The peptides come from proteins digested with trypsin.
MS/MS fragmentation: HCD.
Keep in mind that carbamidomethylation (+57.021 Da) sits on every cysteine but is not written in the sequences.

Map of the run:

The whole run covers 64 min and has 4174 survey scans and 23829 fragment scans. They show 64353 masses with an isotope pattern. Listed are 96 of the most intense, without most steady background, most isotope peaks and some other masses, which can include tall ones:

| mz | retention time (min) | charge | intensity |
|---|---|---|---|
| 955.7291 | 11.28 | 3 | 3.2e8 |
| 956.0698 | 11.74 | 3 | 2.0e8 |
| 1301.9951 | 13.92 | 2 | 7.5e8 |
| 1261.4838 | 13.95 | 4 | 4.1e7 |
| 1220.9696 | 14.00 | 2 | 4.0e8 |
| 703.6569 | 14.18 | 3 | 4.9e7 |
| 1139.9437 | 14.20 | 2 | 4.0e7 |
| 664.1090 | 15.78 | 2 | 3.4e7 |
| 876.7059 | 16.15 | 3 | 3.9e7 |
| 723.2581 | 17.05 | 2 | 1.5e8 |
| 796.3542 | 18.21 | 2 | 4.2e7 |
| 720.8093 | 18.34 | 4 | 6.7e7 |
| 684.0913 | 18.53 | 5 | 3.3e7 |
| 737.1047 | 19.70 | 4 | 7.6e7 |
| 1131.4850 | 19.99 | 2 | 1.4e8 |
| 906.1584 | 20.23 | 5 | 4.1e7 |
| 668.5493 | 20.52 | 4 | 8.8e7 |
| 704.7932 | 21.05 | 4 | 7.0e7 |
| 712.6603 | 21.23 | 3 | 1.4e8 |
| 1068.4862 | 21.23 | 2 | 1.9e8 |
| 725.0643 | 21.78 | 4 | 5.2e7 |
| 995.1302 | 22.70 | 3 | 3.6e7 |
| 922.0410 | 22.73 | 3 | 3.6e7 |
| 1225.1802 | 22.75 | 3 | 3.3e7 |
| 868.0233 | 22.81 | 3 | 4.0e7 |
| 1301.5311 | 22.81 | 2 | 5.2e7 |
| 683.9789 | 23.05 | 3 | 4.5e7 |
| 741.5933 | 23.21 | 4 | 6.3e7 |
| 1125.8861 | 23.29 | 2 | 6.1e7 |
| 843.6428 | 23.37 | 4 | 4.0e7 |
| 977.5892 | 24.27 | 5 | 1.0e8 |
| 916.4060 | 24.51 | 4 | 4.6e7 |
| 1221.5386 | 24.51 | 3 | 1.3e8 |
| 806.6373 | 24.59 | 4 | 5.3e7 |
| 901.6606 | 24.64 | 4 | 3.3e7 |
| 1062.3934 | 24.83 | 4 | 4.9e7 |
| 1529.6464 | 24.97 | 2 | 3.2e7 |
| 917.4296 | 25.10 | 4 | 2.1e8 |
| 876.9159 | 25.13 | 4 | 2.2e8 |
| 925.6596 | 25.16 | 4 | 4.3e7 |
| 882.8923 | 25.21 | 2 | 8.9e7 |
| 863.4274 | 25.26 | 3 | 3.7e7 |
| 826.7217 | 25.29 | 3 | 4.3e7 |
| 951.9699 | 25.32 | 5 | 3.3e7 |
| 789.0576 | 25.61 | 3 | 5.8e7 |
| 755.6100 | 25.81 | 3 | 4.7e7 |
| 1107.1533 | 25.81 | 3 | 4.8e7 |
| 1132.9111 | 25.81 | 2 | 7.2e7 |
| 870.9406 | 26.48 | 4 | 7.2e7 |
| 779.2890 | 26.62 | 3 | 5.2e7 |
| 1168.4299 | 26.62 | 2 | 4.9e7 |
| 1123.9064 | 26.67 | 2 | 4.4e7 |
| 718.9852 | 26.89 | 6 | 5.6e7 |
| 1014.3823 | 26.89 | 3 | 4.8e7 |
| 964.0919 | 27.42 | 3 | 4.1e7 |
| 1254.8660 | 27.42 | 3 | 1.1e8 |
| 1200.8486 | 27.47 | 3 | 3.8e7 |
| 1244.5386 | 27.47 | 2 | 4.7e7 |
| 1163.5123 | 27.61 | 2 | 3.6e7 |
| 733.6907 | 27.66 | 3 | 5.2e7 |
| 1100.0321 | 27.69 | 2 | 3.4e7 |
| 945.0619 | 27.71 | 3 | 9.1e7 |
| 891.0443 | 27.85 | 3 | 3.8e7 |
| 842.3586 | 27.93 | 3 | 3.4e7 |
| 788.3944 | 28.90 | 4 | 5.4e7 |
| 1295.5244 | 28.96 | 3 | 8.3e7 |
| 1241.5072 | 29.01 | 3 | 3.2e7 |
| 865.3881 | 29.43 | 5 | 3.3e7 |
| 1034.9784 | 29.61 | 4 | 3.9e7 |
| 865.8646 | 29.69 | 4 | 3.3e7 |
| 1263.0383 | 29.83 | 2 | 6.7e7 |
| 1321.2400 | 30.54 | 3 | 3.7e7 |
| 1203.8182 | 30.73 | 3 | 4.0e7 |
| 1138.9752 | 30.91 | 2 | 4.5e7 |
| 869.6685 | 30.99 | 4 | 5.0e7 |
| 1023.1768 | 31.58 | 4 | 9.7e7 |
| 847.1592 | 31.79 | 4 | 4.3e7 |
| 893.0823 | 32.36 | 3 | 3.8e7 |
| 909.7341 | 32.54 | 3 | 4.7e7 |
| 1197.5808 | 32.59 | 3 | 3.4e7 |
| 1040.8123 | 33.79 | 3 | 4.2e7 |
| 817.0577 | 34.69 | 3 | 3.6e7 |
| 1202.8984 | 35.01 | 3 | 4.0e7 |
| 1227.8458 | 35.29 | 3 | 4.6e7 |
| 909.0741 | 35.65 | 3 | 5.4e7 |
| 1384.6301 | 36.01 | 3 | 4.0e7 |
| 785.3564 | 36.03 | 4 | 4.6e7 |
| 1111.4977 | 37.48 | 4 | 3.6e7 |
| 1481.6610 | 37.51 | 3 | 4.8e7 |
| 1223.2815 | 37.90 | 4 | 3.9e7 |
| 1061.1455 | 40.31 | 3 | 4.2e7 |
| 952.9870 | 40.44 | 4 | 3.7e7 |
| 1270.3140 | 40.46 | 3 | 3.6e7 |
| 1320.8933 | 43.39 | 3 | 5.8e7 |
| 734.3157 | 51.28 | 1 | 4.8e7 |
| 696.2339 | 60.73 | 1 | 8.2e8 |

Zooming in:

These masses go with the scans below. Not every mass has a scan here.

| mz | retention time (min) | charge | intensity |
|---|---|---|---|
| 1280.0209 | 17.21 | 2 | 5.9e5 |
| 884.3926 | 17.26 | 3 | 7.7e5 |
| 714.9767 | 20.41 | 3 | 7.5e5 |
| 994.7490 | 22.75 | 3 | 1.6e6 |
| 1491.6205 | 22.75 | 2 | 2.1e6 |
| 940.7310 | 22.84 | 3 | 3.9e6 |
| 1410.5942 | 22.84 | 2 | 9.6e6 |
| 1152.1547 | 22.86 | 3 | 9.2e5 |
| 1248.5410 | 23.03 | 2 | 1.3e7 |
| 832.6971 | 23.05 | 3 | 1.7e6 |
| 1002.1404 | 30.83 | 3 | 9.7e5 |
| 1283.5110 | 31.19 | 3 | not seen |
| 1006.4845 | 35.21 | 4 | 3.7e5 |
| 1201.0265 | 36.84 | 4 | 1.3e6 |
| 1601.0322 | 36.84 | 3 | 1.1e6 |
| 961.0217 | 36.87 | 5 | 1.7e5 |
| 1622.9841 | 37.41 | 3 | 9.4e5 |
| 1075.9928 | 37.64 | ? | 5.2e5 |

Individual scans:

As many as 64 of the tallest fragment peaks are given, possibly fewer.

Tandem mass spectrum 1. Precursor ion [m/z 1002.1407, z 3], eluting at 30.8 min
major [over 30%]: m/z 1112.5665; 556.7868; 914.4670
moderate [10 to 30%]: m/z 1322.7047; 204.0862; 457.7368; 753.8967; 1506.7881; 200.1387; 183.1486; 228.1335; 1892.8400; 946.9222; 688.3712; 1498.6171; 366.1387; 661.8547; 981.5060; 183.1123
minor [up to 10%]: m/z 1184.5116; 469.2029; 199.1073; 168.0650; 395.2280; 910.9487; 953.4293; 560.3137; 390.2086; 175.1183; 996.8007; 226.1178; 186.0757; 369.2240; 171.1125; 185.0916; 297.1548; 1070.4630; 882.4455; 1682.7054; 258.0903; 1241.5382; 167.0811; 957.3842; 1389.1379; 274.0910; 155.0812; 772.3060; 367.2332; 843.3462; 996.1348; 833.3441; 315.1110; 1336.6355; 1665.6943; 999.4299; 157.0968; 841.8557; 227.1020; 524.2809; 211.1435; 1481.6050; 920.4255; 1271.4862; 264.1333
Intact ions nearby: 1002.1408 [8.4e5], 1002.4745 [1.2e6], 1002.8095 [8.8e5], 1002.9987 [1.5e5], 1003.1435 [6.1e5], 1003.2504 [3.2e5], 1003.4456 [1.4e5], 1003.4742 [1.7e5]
Fragment ions:
155.0812	internal PG
157.0968	internal PS-CO
167.0811	internal PS-H2O
171.1125	internal GL
175.1183	y1
183.1486	internal PI-CO
185.0916	internal PS
199.1073	internal PT
200.1387	a2
211.1435	internal PI
226.1178	internal PGA
227.1020	internal PE
228.1335	b2
258.0903	internal PC
297.1548	internal PGAA
315.1110	internal GPC
390.2086	y3
395.2280	internal PSPI
457.7368	y8^2+
469.2029	internal PGAAGD
524.2809	b6
556.7868	y10^2+
560.3137	y5
661.8547	y12^2+
688.3712	y6
753.8967	y14^2+
882.4455	y16^2+
910.9487	y17^2+
914.4670	y8
996.1348	parent-H2O^3+
999.4299	b11
1070.4630	b12
1112.5665	y10
1184.5116	b13
1241.5382	b14
1322.7047	y12
1389.1379	y28^2+
1481.6050	b16-NH3
1498.6171	b16
1506.7881	y14
1682.7054	b18
1892.8400	b20
Possible sequences:
* QVPGAAGDSSEANGPCPSPIPTPEQGLSQR 90%

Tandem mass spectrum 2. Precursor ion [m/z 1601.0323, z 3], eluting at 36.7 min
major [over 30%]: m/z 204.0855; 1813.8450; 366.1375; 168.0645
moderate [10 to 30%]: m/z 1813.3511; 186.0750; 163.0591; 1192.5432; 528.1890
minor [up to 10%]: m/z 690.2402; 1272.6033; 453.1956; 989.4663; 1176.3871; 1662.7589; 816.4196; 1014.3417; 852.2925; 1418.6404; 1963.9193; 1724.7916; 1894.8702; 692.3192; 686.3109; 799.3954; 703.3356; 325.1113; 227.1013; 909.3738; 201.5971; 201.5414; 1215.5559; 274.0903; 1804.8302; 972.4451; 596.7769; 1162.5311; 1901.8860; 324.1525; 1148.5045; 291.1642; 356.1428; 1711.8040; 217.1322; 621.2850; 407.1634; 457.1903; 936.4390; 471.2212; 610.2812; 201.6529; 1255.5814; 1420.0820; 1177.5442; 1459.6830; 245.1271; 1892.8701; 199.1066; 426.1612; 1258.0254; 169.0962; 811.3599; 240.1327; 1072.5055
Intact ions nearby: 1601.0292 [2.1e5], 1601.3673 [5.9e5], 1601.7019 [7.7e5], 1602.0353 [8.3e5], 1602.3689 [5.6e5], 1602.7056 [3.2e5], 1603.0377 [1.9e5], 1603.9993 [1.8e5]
Fragment ions:
168.0645	ox HexNAc-2H2O
169.0962	internal PA
186.0750	ox HexNAc-H2O
199.1066	internal PT
204.0855	ox HexNAc
217.1322	internal PF-CO
227.1013	internal EP
240.1327	internal PAA
245.1271	internal PF
291.1642	y3
324.1525	internal EPP
356.1428	internal EEP
366.1375	ox HexHexNAc
453.1956	internal EEPP
457.1903	internal PTEE
471.2212	internal PFPE
528.1890	ox Hex2HexNAc
610.2812	y6
621.2850	internal PPEEPA
686.3109	b7-NH3
703.3356	b7
799.3954	b8-NH3
816.4196	b8
972.4451	y10-NH3
989.4663	y10
1215.5559	y12
1272.6033	b12
1459.6830	y14
1711.8040	Y0^2+
1724.7916	b16
1804.8302	b17-NH3
1813.3511	Y1^2+
1813.8450	Y1^2+ iso1
1892.8701	b18
1963.9193	b19
Possible sequences:
* FLDNGGVLPTEEPPEEPAAPFPEPPANSTMGSK, glycosylated (about 1378 Da of glycan, composition uncertain) 90%

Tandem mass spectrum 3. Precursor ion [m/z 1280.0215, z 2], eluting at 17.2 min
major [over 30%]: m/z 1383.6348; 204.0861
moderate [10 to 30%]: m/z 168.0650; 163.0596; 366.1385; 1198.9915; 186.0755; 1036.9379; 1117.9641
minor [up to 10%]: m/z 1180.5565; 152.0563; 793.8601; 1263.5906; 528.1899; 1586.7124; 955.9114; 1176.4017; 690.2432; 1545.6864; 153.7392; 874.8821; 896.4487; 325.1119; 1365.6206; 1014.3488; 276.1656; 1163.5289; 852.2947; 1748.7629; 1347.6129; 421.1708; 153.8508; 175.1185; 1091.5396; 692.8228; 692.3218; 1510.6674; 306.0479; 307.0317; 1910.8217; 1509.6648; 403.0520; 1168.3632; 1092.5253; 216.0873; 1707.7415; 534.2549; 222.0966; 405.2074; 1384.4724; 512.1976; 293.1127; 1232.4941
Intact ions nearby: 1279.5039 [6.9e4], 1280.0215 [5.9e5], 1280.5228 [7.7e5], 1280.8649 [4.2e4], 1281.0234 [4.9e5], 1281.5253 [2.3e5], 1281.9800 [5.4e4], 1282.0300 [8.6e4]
Fragment ions:
168.0650	ox HexNAc-2H2O
175.1185	y1
186.0755	ox HexNAc-H2O
204.0861	ox HexNAc
276.1656	y2
293.1127	b2
366.1385	ox HexHexNAc
405.2074	y3
421.1708	b3
528.1899	ox Hex2HexNAc
534.2549	b4
692.3218	Y1^2+
692.8228	Y1^2+ iso1
793.8601	Y2^2+
874.8821	Y3^2+
955.9114	Y4^2+
1036.9379	Y5^2+
1180.5565	Y0
1383.6348	Y1
1586.7124	Y2
1748.7629	Y3
1910.8217	Y4
Possible sequences:
* YEQLQNETR, glycosylated (about 1378 Da of glycan, composition uncertain) 90%

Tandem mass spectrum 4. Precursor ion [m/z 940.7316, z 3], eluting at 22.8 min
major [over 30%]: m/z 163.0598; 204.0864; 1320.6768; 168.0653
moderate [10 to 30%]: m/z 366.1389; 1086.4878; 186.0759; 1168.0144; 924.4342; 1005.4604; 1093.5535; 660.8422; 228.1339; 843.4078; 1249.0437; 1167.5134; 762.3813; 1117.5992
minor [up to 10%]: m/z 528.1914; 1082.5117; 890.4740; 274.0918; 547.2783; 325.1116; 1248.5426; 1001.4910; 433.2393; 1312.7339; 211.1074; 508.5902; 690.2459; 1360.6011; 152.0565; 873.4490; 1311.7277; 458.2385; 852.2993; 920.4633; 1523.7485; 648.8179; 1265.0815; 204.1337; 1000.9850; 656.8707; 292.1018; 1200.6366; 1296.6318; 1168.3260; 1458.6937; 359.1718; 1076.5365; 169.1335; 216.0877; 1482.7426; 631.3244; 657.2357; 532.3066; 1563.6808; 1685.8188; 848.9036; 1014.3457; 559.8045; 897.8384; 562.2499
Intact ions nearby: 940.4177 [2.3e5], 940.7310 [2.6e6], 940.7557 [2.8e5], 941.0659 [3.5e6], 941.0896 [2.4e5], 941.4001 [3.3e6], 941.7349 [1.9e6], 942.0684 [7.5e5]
Fragment ions:
168.0653	ox HexNAc-2H2O
186.0759	ox HexNAc-H2O
204.0864	ox HexNAc
204.1337	y2
211.1074	b2-NH3
228.1339	b2
359.1718	internal PFN
366.1389	ox HexHexNAc
433.2393	y4
458.2385	internal PFNV
508.5902	Y2^3+
528.1914	ox Hex2HexNAc
532.3066	y5
660.8422	Y1^2+
762.3813	Y2^2+
843.4078	Y3^2+
873.4490	y8-NH3
890.4740	y8
924.4342	Y4^2+
1005.4604	Y5^2+
1117.5992	Y0
1320.6768	Y1
1523.7485	Y2
1685.8188	Y3
Possible sequences:
* VQPFNVTQGK carrying about 1703 Da of N-glycan of unsettled composition 90%

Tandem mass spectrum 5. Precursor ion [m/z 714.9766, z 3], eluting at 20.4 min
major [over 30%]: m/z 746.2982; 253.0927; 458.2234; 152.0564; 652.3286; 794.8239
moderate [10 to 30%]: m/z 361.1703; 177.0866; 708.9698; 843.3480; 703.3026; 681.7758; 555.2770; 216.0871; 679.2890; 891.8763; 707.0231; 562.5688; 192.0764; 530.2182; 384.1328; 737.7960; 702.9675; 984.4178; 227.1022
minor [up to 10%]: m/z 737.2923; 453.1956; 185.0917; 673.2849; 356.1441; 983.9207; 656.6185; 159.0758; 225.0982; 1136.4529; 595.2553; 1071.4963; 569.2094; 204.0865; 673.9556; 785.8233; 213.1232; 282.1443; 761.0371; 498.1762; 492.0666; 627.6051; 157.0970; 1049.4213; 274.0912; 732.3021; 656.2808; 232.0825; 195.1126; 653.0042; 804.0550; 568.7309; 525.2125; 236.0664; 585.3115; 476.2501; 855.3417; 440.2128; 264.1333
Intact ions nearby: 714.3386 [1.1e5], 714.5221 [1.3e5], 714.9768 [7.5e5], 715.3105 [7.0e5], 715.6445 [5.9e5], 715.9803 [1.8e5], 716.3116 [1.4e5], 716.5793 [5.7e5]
Fragment ions:
157.0970	internal SP-CO
159.0758	y2-H2O
177.0866	y2
185.0917	internal SP
195.1126	internal PP
225.0982	a2
227.1022	internal PE
253.0927	b2
264.1333	internal PPS-H2O
282.1443	internal PPS
356.1441	internal PEE
361.1703	y4
384.1328	b3
440.2128	y5-H2O
453.1956	internal PEEP
458.2234	y5
476.2501	internal PPPPS
498.1762	b4
525.2125	b10^2+
555.2770	y6
568.7309	b11^2+
569.2094	b5
652.3286	y7
681.7758	b13^2+
708.9698	parent-H2O^3+
737.2923	b14-H2O^2+
737.7960	b14-H2O^2+ iso1
746.2982	b14^2+
785.8233	b15-H2O^2+
794.8239	b15^2+
843.3480	b16^2+
855.3417	b8
891.8763	b17^2+
983.9207	b19^2+
984.4178	b19^2+ iso1
1049.4213	b10
1136.4529	b11
Possible sequences:
* DHMNASAQGHSPEEPPPPSSA 99%

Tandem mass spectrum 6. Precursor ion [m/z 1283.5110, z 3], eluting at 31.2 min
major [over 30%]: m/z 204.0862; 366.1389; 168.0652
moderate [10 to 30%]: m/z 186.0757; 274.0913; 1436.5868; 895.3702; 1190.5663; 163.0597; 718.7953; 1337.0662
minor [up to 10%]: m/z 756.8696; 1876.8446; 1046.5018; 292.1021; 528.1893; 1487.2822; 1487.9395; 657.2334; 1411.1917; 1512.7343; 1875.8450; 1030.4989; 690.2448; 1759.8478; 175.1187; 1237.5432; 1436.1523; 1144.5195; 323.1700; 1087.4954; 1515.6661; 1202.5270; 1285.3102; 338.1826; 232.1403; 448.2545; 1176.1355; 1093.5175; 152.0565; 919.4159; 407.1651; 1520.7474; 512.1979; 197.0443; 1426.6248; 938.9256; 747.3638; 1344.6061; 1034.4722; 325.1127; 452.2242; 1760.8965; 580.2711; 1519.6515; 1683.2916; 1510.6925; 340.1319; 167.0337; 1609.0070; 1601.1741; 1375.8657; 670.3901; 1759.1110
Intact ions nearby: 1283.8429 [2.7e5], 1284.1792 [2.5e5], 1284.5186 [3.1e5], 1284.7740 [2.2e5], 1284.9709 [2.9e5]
Fragment ions: -
Possible sequences: no confident match

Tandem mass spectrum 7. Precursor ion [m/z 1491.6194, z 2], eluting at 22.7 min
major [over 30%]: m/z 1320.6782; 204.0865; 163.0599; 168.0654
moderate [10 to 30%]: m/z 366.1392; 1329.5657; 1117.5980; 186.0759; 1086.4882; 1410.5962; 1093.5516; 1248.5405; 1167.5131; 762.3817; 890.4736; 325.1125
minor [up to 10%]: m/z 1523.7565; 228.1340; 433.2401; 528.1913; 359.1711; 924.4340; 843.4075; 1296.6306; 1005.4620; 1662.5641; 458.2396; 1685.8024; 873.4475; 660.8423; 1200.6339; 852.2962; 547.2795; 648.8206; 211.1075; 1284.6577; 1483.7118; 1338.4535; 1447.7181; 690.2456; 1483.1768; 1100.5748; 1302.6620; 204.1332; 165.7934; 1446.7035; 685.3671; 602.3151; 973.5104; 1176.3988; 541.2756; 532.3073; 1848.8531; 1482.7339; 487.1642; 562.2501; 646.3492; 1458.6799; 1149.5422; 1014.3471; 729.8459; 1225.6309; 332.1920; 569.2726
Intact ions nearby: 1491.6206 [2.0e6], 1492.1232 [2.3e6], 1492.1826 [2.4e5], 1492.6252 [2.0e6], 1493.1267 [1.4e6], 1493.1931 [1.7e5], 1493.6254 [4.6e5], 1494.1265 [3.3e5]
Fragment ions:
168.0654	ox HexNAc-2H2O
186.0759	ox HexNAc-H2O
204.0865	ox HexNAc
204.1332	y2
211.1075	b2-NH3
228.1340	b2
332.1920	y3
359.1711	internal PFN
366.1392	ox HexHexNAc
433.2401	y4
458.2396	internal PFNV
528.1913	ox Hex2HexNAc
532.3073	y5
569.2726	b5-NH3
646.3492	y6
660.8423	Y1^2+
685.3671	b6
762.3817	Y2^2+
843.4075	Y3^2+
873.4475	y8-NH3
890.4736	y8
924.4340	Y4^2+
1005.4620	Y5^2+
1117.5980	Y0
1320.6782	Y1
1523.7565	Y2
1685.8024	Y3
Possible sequences:
* VQPFN[+1864.6342]VTQGK 90%

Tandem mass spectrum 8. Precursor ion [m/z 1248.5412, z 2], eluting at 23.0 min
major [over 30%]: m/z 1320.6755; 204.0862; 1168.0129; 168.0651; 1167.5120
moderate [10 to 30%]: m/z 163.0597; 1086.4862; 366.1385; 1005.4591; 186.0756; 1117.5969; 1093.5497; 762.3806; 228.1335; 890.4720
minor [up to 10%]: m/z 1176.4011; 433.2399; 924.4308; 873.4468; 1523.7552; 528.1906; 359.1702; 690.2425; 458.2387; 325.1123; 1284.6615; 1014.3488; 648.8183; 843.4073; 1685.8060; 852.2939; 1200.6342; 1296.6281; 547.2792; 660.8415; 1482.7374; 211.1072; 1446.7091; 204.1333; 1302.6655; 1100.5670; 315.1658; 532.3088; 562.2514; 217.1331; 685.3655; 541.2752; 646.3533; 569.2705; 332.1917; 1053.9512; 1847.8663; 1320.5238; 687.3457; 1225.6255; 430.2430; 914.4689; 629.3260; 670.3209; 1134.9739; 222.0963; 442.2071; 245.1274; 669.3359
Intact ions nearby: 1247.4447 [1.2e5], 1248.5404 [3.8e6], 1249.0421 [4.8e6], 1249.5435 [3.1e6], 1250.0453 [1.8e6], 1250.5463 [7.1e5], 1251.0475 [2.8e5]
Fragment ions:
168.0651	ox HexNAc-2H2O
186.0756	ox HexNAc-H2O
204.0862	ox HexNAc
204.1333	y2
211.1072	b2-NH3
217.1331	internal PF-CO
228.1335	b2
245.1274	internal PF
315.1658	y3-NH3
332.1917	y3
359.1702	internal PFN
366.1385	ox HexHexNAc
433.2399	y4
458.2387	internal PFNV
528.1906	ox Hex2HexNAc
532.3088	y5
569.2705	b5-NH3
629.3260	y6-NH3
646.3533	y6
660.8415	Y1^2+
685.3655	b6
687.3457	internal PFNVTQ
762.3806	Y2^2+
843.4073	Y3^2+
873.4468	y8-NH3
890.4720	y8
914.4689	b8
924.4308	Y4^2+
1005.4591	Y5^2+
1117.5969	Y0
1320.6755	Y1
1523.7552	Y2
1685.8060	Y3
1847.8663	Y4
Possible sequences:
* VQPFN[+1378.4757]VTQGK 90%

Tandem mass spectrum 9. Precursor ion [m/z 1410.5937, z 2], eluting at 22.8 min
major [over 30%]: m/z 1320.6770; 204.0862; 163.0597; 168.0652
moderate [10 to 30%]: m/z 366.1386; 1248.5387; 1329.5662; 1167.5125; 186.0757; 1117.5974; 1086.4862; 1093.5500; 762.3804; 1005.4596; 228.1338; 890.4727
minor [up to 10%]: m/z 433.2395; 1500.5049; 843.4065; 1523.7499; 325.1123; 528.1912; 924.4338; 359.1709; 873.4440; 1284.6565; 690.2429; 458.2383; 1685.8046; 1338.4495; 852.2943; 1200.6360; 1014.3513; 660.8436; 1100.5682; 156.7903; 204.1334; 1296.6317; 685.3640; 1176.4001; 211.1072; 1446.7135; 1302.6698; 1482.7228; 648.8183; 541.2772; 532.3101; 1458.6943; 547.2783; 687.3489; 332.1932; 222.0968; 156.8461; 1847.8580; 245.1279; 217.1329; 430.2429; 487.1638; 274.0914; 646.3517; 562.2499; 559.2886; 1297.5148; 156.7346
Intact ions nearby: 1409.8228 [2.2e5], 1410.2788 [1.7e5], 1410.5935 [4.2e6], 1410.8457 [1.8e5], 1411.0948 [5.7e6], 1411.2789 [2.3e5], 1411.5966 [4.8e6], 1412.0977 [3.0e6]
Fragment ions:
168.0652	ox HexNAc-2H2O
186.0757	ox HexNAc-H2O
204.0862	ox HexNAc
204.1334	y2
211.1072	b2-NH3
217.1329	internal PF-CO
228.1338	b2
245.1279	internal PF
332.1932	y3
359.1709	internal PFN
366.1386	ox HexHexNAc
433.2395	y4
458.2383	internal PFNV
528.1912	ox Hex2HexNAc
532.3101	y5
559.2886	internal PFNVT
646.3517	y6
660.8436	Y1^2+
685.3640	b6
687.3489	internal PFNVTQ
762.3804	Y2^2+
843.4065	Y3^2+
873.4440	y8-NH3
890.4727	y8
924.4338	Y4^2+
1005.4596	Y5^2+
1117.5974	Y0
1320.6770	Y1
1523.7499	Y2
1685.8046	Y3
1847.8580	Y4
Possible sequences:
* VQPFN[+1702.5813]VTQGK 90%

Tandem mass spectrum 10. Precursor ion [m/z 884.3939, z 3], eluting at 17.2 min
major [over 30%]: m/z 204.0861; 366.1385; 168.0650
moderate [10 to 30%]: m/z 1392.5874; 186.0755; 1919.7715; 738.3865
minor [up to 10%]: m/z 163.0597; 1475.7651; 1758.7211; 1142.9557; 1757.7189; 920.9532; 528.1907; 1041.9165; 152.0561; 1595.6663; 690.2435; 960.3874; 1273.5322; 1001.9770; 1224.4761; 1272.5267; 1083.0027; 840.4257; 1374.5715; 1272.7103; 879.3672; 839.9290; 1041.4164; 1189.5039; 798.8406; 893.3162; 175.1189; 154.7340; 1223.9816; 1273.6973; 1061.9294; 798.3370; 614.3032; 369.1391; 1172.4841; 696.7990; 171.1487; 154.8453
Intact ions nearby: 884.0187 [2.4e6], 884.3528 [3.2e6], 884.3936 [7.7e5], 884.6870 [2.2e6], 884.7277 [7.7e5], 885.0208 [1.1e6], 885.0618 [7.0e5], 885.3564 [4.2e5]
Fragment ions: -
Possible sequences: unidentified

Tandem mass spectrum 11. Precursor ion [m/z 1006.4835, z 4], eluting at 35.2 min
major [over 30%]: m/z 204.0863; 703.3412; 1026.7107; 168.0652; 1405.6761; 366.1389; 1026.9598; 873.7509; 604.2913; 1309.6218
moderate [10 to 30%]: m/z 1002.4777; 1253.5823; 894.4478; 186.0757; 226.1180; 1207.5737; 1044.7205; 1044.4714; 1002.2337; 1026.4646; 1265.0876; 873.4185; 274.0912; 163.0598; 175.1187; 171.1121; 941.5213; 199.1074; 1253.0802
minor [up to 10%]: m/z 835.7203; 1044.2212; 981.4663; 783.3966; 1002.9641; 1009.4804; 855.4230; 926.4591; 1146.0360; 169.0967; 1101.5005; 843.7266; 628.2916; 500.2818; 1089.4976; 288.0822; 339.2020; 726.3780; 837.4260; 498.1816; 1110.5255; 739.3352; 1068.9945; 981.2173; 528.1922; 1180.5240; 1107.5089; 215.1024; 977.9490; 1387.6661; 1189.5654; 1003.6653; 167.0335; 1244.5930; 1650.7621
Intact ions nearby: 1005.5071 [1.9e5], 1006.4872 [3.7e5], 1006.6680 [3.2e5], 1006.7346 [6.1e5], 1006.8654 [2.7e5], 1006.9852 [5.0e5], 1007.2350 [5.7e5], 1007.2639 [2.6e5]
Fragment ions:
175.1187	y1
215.1024	b2
339.2020	internal IPQ
604.2913	y11^2+
703.3412	y13^2+
835.7203	b23^3+
837.4260	y7
873.4185	b24^3+
873.7509	b24^3+ iso1
894.4478	y8
1002.2337	parent-NH3^4+
1002.4777	parent-NH3^4+ iso1
1009.4804	y9
1101.5005	y20-NH3^2+
1110.5255	y10
1189.5654	y11-H2O
1207.5737	y11
1253.0802	b23^2+
1253.5823	b23^2+ iso1
1309.6218	b24^2+
1387.6661	y13-H2O
1405.6761	y13
1650.7621	y30^2+
Possible sequences:
* VDIPQLGVSDKENNSAHNEQNSQIPTPTDGPSFTVMR 90%

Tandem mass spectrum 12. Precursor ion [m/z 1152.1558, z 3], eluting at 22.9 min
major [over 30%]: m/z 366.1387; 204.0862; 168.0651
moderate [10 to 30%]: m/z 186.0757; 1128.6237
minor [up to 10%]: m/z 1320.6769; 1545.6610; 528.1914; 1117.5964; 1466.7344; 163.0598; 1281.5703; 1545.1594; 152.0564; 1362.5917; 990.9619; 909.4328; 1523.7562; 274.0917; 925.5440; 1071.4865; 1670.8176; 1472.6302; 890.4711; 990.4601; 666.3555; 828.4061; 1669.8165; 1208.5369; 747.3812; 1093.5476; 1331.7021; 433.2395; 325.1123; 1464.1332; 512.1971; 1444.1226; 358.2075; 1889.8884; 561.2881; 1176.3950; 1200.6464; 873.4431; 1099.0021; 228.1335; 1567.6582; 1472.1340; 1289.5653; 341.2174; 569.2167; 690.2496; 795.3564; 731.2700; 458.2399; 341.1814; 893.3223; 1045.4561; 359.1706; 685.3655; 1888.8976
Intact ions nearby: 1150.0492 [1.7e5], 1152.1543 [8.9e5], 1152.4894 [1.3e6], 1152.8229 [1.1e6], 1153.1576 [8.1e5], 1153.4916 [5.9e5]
Fragment ions:
168.0651	ox HexNAc-2H2O
186.0757	ox HexNAc-H2O
204.0862	ox HexNAc
228.1335	b2
359.1706	internal PFN
366.1387	ox HexHexNAc
433.2395	y4
458.2399	internal PFNV
512.1971	ox HexHexNAcFuc
528.1914	ox Hex2HexNAc
685.3655	b6
873.4431	y8-NH3
890.4711	y8
1117.5964	Y0
1320.6769	Y1
1466.7344	Y1+Fuc
1523.7562	Y2
1669.8165	Y2+Fuc
1670.8176	Y2+Fuc iso1
Possible sequences:
* VQPFN[+2336.8511]VTQGK 90%

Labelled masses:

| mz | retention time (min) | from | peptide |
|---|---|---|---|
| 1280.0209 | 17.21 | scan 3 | YEQLQNETR, glycosylated (about 1378 Da of glycan, composition uncertain) |
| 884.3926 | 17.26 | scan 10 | unlabelled |
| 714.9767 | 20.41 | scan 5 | DHMNASAQGHSPEEPPPPSSA |
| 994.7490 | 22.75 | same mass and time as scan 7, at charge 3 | VQPFN[+1864.6342]VTQGK |
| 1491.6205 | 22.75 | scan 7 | VQPFN[+1864.6342]VTQGK |
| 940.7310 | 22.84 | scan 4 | VQPFNVTQGK carrying about 1703 Da of N-glycan of unsettled composition |
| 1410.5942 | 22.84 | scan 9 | VQPFN[+1702.5813]VTQGK |
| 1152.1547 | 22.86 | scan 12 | VQPFN[+2336.8511]VTQGK |
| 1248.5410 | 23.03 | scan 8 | VQPFN[+1378.4757]VTQGK |
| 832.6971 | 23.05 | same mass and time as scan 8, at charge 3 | VQPFN[+1378.4757]VTQGK |
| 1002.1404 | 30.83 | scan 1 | QVPGAAGDSSEANGPCPSPIPTPEQGLSQR |
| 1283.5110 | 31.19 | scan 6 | unlabelled |
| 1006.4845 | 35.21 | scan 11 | VDIPQLGVSDKENNSAHNEQNSQIPTPTDGPSFTVMR |
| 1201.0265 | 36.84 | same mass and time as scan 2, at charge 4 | FLDNGGVLPTEEPPEEPAAPFPEPPANSTMGSK with an N-glycan of about 1378 Da, composition not settled |
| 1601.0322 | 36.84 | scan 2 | FLDNGGVLPTEEPPEEPAAPFPEPPANSTMGSK, glycosylated (about 1378 Da of glycan, composition uncertain) |
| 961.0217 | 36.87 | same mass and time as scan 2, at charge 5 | FLDNGGVLPTEEPPEEPAAPFPEPPANSTMGSK, glycosylated (about 1378 Da of glycan, composition uncertain) |
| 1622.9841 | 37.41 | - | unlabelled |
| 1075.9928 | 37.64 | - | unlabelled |